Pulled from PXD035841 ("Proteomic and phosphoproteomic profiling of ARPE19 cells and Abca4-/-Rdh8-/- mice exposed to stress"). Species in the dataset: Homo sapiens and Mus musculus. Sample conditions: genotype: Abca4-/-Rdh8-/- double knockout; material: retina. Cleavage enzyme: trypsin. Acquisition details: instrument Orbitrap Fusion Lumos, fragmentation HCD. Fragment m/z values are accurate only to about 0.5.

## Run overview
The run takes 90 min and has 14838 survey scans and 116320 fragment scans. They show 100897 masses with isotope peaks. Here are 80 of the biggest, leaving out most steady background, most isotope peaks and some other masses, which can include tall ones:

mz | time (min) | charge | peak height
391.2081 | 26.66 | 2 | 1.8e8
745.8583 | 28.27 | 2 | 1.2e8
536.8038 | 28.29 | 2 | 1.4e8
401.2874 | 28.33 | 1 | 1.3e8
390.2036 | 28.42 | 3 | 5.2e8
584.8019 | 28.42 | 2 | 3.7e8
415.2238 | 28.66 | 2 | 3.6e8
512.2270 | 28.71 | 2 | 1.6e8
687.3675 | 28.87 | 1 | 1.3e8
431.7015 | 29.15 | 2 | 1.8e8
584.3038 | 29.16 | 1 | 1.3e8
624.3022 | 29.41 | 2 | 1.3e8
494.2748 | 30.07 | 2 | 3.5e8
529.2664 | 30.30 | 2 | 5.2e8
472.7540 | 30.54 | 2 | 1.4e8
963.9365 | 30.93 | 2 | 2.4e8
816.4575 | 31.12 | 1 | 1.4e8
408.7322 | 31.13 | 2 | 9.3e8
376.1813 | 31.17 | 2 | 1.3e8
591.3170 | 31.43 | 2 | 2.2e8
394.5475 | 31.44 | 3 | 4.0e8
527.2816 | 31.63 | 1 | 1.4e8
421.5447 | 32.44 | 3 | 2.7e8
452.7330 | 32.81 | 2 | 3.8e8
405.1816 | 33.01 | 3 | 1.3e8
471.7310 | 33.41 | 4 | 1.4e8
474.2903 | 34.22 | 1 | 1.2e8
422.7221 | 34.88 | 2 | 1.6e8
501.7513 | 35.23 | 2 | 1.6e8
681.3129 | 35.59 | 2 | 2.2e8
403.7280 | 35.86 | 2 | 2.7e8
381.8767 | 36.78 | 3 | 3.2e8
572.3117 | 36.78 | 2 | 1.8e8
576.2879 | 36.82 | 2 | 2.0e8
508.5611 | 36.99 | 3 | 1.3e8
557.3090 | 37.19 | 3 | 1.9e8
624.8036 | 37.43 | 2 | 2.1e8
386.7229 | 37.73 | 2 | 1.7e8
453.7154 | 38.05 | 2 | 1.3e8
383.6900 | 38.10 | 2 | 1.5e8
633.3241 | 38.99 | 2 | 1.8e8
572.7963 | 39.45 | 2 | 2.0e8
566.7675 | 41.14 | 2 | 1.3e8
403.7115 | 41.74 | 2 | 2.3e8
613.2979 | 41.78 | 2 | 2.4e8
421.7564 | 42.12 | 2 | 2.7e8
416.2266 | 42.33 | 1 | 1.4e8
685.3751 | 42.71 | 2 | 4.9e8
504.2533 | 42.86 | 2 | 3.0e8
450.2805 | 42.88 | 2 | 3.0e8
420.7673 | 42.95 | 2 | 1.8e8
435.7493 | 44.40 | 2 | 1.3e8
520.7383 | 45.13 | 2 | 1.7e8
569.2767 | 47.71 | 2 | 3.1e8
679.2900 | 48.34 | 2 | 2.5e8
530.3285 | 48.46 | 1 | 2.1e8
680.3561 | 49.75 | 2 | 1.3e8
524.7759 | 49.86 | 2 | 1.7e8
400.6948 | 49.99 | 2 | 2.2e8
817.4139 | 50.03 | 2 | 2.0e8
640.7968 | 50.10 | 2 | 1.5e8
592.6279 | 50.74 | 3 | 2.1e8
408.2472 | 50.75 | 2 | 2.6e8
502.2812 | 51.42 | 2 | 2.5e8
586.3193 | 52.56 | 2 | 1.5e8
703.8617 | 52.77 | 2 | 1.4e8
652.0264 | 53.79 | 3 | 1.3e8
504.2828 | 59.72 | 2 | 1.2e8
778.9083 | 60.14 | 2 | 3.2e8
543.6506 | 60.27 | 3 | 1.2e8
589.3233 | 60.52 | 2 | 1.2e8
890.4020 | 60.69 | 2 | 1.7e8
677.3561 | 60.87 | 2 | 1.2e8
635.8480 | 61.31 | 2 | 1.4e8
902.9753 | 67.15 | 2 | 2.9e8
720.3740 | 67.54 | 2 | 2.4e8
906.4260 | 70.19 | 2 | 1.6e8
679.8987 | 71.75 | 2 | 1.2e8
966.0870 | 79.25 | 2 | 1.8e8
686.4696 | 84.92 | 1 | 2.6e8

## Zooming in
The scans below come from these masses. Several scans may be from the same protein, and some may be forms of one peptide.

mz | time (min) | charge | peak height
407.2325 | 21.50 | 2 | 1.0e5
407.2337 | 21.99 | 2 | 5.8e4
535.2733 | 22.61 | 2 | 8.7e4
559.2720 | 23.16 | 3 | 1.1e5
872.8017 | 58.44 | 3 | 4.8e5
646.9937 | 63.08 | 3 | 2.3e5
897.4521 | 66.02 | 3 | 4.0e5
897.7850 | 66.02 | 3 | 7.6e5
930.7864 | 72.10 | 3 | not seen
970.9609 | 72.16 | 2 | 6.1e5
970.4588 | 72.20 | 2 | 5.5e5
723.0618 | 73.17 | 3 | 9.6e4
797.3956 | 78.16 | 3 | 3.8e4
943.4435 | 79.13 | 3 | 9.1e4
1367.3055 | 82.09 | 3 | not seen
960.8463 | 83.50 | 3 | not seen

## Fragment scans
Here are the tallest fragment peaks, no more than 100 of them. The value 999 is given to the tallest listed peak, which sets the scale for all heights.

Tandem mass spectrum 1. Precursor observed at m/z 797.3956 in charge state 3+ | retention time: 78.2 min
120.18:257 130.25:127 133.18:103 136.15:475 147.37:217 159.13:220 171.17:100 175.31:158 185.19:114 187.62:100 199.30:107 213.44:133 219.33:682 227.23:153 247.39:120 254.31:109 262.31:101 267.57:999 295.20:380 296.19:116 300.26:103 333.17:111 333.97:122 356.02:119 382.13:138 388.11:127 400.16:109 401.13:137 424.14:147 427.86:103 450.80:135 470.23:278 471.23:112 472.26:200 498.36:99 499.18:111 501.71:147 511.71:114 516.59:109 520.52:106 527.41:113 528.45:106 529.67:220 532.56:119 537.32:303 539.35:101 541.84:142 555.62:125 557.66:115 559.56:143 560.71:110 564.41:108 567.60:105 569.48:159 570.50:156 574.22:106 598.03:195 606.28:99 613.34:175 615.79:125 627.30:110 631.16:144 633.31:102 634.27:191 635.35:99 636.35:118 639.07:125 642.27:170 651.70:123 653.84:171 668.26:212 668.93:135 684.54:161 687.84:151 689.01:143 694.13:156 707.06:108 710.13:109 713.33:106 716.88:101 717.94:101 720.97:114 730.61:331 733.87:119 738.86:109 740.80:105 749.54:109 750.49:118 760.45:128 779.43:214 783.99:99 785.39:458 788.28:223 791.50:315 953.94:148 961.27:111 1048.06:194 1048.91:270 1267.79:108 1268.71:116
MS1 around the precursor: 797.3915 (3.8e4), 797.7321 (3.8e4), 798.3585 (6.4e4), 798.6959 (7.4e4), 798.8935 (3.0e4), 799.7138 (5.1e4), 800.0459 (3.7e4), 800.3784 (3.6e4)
Leading candidate: YMSSGPVVAMVWQGLDVVHASR picked at isotope +1, uncertain; or YMSSGPVVAMVWQ[+0.9840]GLDVVHASR, outside chance
Labelled peaks (first sequence):
- imm(Y), 136.15
- imm(W), 159.13
- y2, 262.31
- b2, 295.20
- y3, 333.17
- b3, 382.13
- y4, 470.23
- y4 isotope, 471.23
- y5, 569.48
- y11++, 634.27
- y6, 668.26
- y13++, 749.54
- y14++, 785.39
- y18++, 961.27
- y20++, 1048.06
- y11, 1267.79

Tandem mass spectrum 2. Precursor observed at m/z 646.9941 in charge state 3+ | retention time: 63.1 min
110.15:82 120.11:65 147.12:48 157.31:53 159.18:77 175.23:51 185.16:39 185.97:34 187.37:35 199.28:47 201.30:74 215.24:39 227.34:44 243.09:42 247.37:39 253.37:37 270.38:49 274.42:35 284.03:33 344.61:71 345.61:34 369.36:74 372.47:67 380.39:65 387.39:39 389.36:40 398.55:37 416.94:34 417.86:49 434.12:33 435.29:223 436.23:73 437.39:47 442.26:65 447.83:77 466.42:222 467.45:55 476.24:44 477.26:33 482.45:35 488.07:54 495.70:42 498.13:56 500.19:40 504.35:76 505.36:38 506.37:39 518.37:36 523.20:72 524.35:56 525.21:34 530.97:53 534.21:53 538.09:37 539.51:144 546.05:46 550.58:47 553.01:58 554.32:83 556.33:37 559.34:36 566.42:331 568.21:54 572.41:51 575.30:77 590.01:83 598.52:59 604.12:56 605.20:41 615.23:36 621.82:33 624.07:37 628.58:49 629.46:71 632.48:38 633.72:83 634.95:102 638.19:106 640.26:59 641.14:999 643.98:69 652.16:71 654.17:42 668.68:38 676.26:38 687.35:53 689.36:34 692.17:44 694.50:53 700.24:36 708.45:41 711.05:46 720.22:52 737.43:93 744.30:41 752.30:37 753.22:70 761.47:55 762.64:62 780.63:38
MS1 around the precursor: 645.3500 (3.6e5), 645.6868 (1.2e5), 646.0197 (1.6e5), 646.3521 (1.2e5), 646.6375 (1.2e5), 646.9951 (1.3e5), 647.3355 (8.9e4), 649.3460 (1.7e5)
Leading candidate: ELHGSWLALPFHDPYR picked at isotope +1, secure
Labelled peaks:
- imm(H), 110.15
- imm(F), 120.11
- imm(W), 159.18
- b2, 243.09
- y3, 435.29
- y3 isotope, 436.23
- y7++ or y11-H2O+++, 466.42
- y14+++, 566.42
- y5, 687.35

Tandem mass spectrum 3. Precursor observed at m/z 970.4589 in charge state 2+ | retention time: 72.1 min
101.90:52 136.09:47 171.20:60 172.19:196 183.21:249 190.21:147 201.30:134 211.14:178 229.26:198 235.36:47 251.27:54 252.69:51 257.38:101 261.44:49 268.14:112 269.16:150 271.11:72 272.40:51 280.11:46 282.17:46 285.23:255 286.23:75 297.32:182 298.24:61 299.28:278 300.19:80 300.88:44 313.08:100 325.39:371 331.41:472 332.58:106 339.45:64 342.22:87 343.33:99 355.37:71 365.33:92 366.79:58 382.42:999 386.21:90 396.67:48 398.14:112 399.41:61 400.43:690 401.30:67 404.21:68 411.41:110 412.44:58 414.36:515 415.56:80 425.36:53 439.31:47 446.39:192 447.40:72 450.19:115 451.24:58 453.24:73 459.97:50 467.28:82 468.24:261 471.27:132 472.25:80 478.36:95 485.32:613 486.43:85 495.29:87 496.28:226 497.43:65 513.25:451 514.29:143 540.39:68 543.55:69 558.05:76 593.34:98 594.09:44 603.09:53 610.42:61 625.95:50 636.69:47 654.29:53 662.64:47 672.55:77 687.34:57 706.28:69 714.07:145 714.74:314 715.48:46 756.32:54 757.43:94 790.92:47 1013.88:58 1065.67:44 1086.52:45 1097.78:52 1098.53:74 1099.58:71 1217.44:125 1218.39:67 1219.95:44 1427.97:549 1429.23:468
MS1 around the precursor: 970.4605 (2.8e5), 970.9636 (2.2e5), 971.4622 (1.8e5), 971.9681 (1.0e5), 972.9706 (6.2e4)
Leading candidate: EVNGLPIMESNYFDPSK, secure
Labelled peaks:
- imm(Y), 136.09
- a2, 201.30
- b2-H2O, 211.14
- b2, 229.26
- b3-H2O, 325.39
- y3, 331.41
- b3, 343.33
- b4-H2O, 382.42
- b4, 400.43
- b4 isotope, 401.30
- y4, 446.39
- y4 isotope, 447.40
- a5, 485.32
- b5-H2O, 495.29
- b5-NH3, 496.28
- b5-NH3 isotope, 497.43
- b5, 513.25
- b5 isotope, 514.29
- y5 or b6-NH3, 593.34
- b6, 610.42
- y12++, 714.74
- y6, 756.32
- y9, 1086.52
- y10, 1217.44
- y10 isotope, 1218.39
- y12, 1427.97

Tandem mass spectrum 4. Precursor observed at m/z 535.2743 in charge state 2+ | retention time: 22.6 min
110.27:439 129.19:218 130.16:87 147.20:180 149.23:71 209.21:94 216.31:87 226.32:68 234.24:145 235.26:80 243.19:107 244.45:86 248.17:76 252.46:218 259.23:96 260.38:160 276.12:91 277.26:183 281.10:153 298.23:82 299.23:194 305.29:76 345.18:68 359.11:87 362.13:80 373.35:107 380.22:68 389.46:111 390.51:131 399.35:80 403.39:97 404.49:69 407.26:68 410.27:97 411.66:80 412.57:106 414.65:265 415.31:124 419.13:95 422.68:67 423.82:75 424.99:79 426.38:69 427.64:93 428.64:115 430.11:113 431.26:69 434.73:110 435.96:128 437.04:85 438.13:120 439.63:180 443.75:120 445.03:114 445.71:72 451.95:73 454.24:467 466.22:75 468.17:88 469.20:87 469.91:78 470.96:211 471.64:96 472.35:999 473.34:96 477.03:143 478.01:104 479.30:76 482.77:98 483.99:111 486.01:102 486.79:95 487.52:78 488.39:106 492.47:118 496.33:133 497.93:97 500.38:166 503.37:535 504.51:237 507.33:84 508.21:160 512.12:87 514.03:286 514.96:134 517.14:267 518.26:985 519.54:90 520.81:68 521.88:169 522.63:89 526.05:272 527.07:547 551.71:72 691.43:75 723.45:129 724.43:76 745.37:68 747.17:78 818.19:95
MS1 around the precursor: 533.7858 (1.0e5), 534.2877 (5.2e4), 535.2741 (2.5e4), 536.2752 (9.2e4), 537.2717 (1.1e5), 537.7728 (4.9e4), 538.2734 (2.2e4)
Leading candidate: HNAASQNISK, probable
Labelled peaks:
- y1-H2O, 129.19
- y1, 147.20
- y2 or b2-H2O, 234.24
- b3-H2O, 305.29
- b7, 723.45
- b7 isotope, 724.43

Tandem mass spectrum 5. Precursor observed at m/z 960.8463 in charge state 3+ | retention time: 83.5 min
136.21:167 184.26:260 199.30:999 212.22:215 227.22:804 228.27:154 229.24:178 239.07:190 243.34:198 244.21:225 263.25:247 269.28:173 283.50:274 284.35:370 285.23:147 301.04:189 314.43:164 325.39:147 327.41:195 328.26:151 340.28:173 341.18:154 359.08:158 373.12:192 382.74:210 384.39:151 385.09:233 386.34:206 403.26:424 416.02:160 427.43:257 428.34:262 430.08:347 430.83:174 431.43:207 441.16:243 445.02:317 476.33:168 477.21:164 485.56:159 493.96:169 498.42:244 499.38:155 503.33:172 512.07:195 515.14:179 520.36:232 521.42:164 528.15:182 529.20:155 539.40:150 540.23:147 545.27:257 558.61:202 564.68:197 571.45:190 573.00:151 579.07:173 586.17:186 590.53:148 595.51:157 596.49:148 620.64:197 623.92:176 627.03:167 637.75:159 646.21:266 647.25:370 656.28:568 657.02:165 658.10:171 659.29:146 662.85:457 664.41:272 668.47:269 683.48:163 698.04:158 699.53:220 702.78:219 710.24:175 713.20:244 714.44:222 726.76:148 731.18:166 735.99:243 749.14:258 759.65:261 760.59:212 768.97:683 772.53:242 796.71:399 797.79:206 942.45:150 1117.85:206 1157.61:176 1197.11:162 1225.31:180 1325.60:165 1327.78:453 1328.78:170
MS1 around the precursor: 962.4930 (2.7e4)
Leading candidate: IIGFGSALLEEVDPNPAN[+0.9840]FVGAGIIHTK, uncertain; or IIGFGSALLEEVDPN[+0.9840]PANFVGAGIIHTK, outside chance
Labelled peaks (first sequence):
- a2, 199.30
- b2, 227.22
- b3, 284.35
- b4, 431.43
- y4, 498.42
- y6, 668.47
- b8, 759.65
- y15++, 768.97
- y8, 796.71
- y8 isotope, 797.79
- y11, 1157.61
- y26++, 1327.78

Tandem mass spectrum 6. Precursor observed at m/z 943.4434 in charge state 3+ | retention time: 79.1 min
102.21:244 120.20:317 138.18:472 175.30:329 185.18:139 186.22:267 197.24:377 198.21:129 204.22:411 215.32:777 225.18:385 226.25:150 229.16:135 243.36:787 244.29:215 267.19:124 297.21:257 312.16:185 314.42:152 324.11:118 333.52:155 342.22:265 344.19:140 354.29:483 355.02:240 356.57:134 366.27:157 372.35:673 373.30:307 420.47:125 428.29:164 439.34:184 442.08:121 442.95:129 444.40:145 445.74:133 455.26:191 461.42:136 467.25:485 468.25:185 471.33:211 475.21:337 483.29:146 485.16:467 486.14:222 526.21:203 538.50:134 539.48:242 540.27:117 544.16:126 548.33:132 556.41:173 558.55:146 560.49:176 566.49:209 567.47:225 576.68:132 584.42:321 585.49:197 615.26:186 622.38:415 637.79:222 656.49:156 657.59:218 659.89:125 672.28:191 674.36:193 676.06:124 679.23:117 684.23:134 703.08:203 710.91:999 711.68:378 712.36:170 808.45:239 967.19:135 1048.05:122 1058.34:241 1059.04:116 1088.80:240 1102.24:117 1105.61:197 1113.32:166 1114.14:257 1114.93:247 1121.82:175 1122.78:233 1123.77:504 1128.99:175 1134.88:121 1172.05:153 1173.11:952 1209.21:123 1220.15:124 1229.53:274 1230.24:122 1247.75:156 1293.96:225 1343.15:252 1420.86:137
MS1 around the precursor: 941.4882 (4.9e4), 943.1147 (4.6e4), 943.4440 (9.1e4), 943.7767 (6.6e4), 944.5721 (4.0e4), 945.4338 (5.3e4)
Leading candidate: ELELVQNAFFTDPNDQSAWFYHR picked at isotope +1, probable
Labelled peaks:
- a1, 102.21
- imm(F), 120.20
- y1, 175.30
- a2, 215.32
- b2-H2O, 225.18
- b2, 243.36
- y2, 312.16
- a3, 344.19
- b3-H2O, 354.29
- b3, 372.35
- b4-H2O, 467.25
- b4-H2O isotope, 468.25
- y3, 475.21
- b4, 485.16
- b5-H2O, 566.49
- b5, 584.42
- y4, 622.38
- y11++, 710.91
- b6, 712.36
- y5, 808.45
- y18++, 1122.78
- y19++, 1172.05
- y11, 1420.86

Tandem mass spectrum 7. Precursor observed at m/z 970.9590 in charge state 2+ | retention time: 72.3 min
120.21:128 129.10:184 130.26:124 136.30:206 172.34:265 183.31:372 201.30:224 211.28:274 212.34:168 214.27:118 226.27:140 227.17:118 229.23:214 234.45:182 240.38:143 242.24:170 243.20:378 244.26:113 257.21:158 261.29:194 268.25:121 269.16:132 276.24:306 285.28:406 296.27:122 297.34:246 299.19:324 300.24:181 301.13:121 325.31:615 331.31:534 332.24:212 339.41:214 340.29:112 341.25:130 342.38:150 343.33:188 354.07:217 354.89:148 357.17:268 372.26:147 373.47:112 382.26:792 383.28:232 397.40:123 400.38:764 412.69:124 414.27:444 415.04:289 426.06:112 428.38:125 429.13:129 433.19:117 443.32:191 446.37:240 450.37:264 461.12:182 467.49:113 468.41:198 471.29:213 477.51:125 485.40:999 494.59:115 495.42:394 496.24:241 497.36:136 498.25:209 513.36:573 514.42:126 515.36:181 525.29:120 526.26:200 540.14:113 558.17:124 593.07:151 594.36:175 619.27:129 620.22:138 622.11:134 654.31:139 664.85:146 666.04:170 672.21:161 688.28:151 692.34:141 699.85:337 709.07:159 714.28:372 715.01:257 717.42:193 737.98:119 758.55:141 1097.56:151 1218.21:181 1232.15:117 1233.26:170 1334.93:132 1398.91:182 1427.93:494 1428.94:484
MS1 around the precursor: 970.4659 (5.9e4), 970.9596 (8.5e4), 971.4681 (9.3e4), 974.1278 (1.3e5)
Leading candidate: EVNGLPIMESNYFDPSK picked at isotope +1, probable
Labelled peaks:
- imm(F), 120.21
- imm(Y), 136.30
- a2, 201.30
- b2-H2O, 211.28
- b2, 229.23
- y2, 234.45
- b3-H2O, 325.31
- y3, 331.31
- b3, 343.33
- a4, 372.26
- b4-H2O, 382.26
- b4, 400.38
- y4-H2O, 428.38
- y4, 446.37
- a5, 485.40
- b5-H2O, 495.42
- b5, 513.36
- b5 isotope, 514.42
- y11++, 666.04
- y12++, 714.28
- y12, 1427.93
- y12 isotope, 1428.94

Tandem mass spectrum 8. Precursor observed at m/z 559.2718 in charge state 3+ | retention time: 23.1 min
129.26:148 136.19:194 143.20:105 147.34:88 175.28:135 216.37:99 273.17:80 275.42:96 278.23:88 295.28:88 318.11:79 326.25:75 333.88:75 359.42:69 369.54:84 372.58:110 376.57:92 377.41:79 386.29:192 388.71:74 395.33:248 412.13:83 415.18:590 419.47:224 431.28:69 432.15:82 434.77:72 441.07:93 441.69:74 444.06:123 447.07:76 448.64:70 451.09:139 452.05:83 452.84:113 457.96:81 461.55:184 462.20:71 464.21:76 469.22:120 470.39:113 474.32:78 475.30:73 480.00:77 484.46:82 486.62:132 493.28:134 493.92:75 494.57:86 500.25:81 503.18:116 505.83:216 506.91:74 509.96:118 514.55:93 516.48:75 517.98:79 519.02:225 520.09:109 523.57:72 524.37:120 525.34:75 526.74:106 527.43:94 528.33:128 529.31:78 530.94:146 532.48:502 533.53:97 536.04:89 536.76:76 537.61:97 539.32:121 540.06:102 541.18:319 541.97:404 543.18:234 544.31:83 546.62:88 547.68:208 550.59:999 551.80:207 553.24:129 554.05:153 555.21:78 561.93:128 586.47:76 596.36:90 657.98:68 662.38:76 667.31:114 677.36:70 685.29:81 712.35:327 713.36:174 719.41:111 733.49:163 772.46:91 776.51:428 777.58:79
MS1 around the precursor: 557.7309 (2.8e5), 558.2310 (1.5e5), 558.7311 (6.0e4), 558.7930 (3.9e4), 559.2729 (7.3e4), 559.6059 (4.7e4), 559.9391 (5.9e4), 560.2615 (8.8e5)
Leading candidate: ASSHSSQSQGGGSVTK[+43.0058]K, probable
Labelled peaks:
- y2, 318.11
- y8++, 388.71
- y9++, 452.84
- y6, 662.38
- b7-H2O, 667.31
- b7, 685.29
- y7, 719.41
- b8, 772.46
- y8, 776.51
- y8 isotope, 777.58

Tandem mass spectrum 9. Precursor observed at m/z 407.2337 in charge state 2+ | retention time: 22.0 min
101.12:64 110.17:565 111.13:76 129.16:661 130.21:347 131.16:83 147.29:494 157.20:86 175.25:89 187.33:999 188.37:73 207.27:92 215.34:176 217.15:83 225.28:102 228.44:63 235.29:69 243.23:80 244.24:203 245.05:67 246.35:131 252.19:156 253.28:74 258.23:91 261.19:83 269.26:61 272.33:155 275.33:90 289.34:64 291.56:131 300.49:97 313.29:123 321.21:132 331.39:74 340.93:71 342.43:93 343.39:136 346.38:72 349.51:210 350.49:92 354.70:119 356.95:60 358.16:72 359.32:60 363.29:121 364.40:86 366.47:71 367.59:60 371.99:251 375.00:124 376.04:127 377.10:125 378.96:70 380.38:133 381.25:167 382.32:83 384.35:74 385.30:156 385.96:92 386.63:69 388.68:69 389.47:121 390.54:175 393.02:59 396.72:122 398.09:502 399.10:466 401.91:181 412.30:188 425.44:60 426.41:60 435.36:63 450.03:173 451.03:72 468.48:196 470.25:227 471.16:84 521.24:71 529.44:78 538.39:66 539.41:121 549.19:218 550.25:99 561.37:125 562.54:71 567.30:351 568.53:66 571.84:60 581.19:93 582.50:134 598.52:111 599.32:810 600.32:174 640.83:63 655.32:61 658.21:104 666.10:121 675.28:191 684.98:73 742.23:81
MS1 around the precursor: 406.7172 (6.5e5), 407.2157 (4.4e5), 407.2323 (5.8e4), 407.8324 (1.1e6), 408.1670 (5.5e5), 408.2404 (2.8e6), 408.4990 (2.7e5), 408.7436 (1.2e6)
Leading candidate: TLQQPAR, favoured; or SSQVHKK, outside chance
Labelled peaks (first sequence):
- y1-H2O, 157.20
- y1, 175.25
- a2, 187.33
- b2, 215.34
- y2, 246.35
- y3 or b3, 343.39
- p-H2O++, 398.09
- y5, 599.32
- y5 isotope, 600.32

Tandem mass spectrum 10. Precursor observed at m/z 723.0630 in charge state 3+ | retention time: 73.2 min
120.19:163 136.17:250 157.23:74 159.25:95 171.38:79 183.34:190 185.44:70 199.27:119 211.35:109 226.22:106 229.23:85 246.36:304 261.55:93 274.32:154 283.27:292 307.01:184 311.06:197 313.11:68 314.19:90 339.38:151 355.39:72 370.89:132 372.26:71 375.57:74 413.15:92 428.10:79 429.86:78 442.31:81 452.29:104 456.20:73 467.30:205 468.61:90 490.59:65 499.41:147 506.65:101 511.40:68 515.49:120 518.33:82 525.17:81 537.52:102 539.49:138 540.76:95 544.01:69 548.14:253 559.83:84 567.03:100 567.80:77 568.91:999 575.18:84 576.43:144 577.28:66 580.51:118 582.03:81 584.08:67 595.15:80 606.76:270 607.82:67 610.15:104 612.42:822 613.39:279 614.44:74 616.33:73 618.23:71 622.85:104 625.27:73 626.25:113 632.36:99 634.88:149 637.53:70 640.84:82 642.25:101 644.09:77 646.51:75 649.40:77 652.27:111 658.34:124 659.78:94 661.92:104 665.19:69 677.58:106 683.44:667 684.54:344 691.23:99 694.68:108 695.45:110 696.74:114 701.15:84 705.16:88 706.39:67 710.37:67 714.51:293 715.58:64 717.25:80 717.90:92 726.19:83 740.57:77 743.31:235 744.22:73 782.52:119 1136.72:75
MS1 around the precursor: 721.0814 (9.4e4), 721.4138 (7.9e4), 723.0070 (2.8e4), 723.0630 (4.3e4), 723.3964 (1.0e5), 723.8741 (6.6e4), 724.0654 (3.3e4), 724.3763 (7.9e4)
Leading candidate: C[+57.0215]LPQIQLYGPTNVAPIINR, secure
Labelled peaks:
- imm(Y), 136.17
- y1-H2O, 157.23
- a2, 246.36
- b2, 274.32
- y9++ or b4, 499.41
- y4, 515.49
- b9++, 537.52
- y10++, 548.14
- y11++, 576.43
- y5 or b5, 612.42
- y6, 683.44
- y6 isotope, 684.54
- y13++, 714.51
- p-H2O+++, 717.25
- b6, 740.57
- y7, 782.52

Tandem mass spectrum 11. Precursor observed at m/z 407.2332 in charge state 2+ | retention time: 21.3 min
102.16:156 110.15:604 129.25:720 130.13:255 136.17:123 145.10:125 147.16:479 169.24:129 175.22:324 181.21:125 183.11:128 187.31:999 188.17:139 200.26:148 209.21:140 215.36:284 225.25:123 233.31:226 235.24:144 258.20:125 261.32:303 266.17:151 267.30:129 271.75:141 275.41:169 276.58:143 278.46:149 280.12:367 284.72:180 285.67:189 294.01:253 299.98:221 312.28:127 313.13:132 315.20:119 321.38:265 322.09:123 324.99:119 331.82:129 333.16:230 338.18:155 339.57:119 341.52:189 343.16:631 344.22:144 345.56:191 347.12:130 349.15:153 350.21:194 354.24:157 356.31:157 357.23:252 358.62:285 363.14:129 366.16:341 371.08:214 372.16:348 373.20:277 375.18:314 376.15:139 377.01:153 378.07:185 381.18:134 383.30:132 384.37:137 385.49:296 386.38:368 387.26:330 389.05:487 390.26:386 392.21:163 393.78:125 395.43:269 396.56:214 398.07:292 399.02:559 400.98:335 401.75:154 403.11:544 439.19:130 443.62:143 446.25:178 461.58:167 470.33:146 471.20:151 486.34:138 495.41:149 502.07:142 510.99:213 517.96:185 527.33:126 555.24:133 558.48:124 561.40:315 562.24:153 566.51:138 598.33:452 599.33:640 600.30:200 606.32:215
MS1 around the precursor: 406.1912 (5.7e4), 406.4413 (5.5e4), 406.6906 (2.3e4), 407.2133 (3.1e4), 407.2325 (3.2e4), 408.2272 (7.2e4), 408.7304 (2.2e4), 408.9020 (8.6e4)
Leading candidate: TLQQPAR, probable
Labelled peaks:
- y1, 175.22
- a2, 187.31
- a3, 315.20
- y3 or b3, 343.16
- y4 or b4, 471.20
- y5, 599.33
- y5 isotope, 600.30

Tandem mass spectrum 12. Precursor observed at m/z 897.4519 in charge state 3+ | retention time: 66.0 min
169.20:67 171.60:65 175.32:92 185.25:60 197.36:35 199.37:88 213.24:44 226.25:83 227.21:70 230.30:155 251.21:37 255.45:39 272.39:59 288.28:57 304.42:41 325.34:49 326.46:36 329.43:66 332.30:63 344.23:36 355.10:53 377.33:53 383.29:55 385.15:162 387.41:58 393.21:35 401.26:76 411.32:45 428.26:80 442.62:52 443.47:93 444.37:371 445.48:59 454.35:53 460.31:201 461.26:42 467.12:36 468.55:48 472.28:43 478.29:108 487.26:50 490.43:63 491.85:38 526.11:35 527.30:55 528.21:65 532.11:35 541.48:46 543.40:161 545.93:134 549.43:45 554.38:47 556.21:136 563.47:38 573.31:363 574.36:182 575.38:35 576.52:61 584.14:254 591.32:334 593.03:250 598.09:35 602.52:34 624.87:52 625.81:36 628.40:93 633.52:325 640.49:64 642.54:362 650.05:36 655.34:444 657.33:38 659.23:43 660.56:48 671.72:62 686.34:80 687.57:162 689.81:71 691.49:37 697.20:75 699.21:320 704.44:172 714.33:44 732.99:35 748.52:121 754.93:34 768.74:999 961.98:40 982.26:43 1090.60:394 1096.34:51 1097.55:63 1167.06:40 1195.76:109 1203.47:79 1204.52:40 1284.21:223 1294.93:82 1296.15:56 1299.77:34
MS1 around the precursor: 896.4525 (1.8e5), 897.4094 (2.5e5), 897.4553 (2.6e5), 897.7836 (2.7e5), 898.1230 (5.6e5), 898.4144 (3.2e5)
Leading candidate: DRPQEADGIDSVIVVDNVPQVGPDR, secure
Labelled peaks:
- y1, 175.32
- y7++, 385.15
- y3, 387.41
- y4, 444.37
- y4 isotope, 445.48
- y5, 543.40
- b11++, 593.03
- b12-H2O++, 633.52
- b12++, 642.54
- b13++, 699.21
- y13++, 704.44
- b14++, 748.52
- y7, 768.74
- y11, 1195.76
- y12, 1294.93

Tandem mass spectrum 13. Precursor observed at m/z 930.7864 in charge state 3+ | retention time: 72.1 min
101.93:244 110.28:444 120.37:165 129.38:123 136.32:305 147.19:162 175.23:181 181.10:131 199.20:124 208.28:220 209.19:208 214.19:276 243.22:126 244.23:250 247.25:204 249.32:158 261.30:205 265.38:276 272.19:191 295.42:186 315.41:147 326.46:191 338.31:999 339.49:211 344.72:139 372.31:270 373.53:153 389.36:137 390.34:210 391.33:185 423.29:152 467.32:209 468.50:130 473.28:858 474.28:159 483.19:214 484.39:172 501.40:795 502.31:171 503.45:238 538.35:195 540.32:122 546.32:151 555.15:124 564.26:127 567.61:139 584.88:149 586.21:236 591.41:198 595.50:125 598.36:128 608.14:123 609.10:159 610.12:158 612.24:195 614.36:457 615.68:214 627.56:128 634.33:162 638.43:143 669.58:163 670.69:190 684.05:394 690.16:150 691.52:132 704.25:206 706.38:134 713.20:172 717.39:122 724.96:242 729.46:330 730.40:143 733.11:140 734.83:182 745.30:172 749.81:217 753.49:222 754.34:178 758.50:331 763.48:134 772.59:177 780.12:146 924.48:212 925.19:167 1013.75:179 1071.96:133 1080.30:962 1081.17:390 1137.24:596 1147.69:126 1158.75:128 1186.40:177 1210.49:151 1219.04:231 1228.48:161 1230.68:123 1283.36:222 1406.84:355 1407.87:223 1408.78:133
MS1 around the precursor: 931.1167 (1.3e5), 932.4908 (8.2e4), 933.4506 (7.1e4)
Leading candidate: no confident match

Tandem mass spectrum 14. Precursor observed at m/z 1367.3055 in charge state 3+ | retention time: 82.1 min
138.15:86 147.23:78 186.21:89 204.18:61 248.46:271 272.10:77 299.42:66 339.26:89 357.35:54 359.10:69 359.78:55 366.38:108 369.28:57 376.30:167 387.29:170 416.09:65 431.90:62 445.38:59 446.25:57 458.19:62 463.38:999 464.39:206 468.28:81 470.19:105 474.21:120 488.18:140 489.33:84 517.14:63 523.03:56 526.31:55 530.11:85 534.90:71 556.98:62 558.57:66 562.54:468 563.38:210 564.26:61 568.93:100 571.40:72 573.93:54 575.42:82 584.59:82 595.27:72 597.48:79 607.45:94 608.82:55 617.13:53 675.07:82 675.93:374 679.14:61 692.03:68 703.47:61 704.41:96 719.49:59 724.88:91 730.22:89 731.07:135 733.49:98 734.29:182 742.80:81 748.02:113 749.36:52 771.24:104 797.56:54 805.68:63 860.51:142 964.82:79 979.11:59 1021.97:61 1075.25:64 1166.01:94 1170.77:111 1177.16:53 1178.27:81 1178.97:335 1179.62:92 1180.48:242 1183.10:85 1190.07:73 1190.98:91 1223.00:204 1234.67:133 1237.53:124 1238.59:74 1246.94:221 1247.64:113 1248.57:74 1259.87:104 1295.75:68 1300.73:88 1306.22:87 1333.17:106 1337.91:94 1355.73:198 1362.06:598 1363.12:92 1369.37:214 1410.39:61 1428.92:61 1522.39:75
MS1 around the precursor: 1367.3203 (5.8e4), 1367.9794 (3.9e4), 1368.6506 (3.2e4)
Leading candidate: QPLQFHVFDAEDGATSPSSDTFLGSTEC[+57.0215]TLGQIVSQTK picked at isotope +1, outside chance; or QPLQ[+0.9840]FHVFDAEDGATSPSSDTFLGSTEC[+57.0215]TLGQIVSQTK, outside chance
Labelled peaks (first sequence):
- y1, 147.23
- y2, 248.46
- b3, 339.26
- y3, 376.30
- y4-H2O, 445.38
- y4, 463.38
- y4 isotope, 464.39
- b9++, 556.98
- y5, 562.54
- y5 isotope, 563.38
- b5-NH3, 597.48
- y8, 860.51
- y22++, 1178.97
- y11, 1234.67
- b11-NH3, 1295.75

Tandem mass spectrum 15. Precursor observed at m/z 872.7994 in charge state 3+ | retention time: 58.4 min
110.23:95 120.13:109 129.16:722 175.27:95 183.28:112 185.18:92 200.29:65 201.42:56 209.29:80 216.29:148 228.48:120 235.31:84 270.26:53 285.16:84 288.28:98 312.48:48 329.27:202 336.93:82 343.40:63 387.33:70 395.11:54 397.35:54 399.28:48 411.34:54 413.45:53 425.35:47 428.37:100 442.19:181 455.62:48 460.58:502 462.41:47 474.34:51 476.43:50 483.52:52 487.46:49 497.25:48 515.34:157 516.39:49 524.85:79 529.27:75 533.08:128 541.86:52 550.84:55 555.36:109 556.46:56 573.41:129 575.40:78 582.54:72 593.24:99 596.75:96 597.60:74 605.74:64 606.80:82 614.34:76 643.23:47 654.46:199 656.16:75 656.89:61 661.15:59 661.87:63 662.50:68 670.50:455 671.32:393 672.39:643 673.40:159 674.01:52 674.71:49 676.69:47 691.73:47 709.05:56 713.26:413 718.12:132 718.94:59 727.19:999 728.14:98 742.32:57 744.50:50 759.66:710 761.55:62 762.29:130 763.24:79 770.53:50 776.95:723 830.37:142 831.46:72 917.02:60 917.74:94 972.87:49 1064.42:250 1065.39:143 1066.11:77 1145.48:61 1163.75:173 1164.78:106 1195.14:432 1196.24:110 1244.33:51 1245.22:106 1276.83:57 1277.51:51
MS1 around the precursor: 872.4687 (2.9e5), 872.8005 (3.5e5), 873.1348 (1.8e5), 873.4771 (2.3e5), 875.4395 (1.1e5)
Leading candidate: KVTSVVFHPSQELVFSASPDATIR picked at isotope +1, favoured; or KVTSVVFHPSQ[+0.9840]ELVFSASPDATIR, outside chance
Labelled peaks (first sequence):
- imm(H), 110.23
- imm(F), 120.13
- y1, 175.27
- a2, 200.29
- y2-H2O, 270.26
- y2, 288.28
- b3, 329.27
- y6++, 336.93
- b4-NH3, 399.28
- y4, 460.58
- b5, 515.34
- b5 isotope, 516.39
- y10++ or b10-H2O++, 533.08
- y5, 575.40
- b6, 614.34
- y6-H2O, 654.46
- b12++, 670.50
- y6, 672.39
- y6 isotope, 673.40
- b13-H2O++, 718.12
- b13++, 727.19
- b7-NH3, 744.50
- y7, 759.66
- b7, 761.55
- y8, 830.37
- y8 isotope, 831.46
- y9, 917.74
- y10, 1064.42
- y10 isotope, 1065.39
- y11, 1163.75
- y23++, 1244.33
- y12, 1276.83

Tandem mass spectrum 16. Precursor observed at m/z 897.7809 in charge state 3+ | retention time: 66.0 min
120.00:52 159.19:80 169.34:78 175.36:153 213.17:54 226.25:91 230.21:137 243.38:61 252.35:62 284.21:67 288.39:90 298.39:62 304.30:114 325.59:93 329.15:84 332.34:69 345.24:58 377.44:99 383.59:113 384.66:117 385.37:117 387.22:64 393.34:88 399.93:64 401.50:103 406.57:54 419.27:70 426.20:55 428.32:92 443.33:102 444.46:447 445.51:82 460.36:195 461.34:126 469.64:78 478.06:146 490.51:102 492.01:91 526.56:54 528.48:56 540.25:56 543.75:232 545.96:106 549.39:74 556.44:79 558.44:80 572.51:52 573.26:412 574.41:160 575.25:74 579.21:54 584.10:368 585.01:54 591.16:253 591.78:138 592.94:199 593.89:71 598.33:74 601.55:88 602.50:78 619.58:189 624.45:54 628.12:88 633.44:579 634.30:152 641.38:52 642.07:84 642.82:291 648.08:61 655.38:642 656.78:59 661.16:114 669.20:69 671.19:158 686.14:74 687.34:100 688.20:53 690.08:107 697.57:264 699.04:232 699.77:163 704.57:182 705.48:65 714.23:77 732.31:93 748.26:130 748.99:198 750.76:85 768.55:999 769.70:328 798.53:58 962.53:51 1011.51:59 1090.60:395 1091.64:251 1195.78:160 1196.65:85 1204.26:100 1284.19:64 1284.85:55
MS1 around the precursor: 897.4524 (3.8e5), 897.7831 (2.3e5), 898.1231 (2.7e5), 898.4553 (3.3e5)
Leading candidate: DRPQEADGIDSVIVVDNVPQVGPDR picked at isotope +1, outside chance; or DRPQ[+0.9840]EADGIDSVIVVDNVPQVGPDR, outside chance; or DRPQEADGIDSVIVVDN[+0.9840]VPQVGPDR, outside chance
Labelled peaks (first sequence):
- y1, 175.36
- y4, 444.46
- y4 isotope, 445.51
- y5-NH3, 526.56
- b11++, 592.94
- b12-H2O++, 633.44
- y12++, 648.08
- b13-H2O++, 690.08
- b6, 697.57
- b13++, 699.04
- y13++, 704.57
- y7, 768.55
- y7 isotope, 769.70
- y11, 1195.78
- y11 isotope, 1196.65

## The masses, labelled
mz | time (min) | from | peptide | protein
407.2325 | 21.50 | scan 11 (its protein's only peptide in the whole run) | TLQQPAR | Avpr1a (rests on one peptide)
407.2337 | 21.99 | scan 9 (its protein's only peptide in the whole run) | TLQQPAR (uncertain) | Avpr1a, if the peptide is right (rests on one peptide)
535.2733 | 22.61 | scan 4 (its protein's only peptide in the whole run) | HNAASQNISK | Rbm33 (rests on one peptide)
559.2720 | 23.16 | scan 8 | ASSHSSQSQGGGSVTK[+43.0058]K | Lmna
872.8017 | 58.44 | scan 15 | KVTSVVFHPSQELVFSASPDATIR picked at isotope +1 (uncertain) | Prpf19
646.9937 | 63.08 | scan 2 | ELHGSWLALPFHDPYR picked at isotope +1 | Nxnl2
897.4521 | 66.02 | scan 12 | DRPQEADGIDSVIVVDNVPQVGPDR | Eif3b
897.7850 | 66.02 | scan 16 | DRPQEADGIDSVIVVDNVPQVGPDR picked at isotope +1 (only a guess) | Eif3b, if the peptide is right
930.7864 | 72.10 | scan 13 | no label | -
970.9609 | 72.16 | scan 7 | EVNGLPIMESNYFDPSK picked at isotope +1 | Ndufb11
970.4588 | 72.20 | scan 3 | EVNGLPIMESNYFDPSK | Ndufb11
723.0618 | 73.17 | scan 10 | C[+57.0215]LPQIQLYGPTNVAPIINR | Cpne6
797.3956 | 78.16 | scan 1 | YMSSGPVVAMVWQGLDVVHASR picked at isotope +1 (uncertain) | Nme3
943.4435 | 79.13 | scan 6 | ELELVQNAFFTDPNDQSAWFYHR picked at isotope +1 | Rabggta
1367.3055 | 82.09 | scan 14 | QPLQFHVFDAEDGATSPSSDTFLGSTEC[+57.0215]TLGQIVSQTK picked at isotope +1 (only a guess) | Cpne6, if the peptide is right
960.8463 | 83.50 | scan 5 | IIGFGSALLEEVDPNPAN[+0.9840]FVGAGIIHTK (site uncertain) | Ap2a2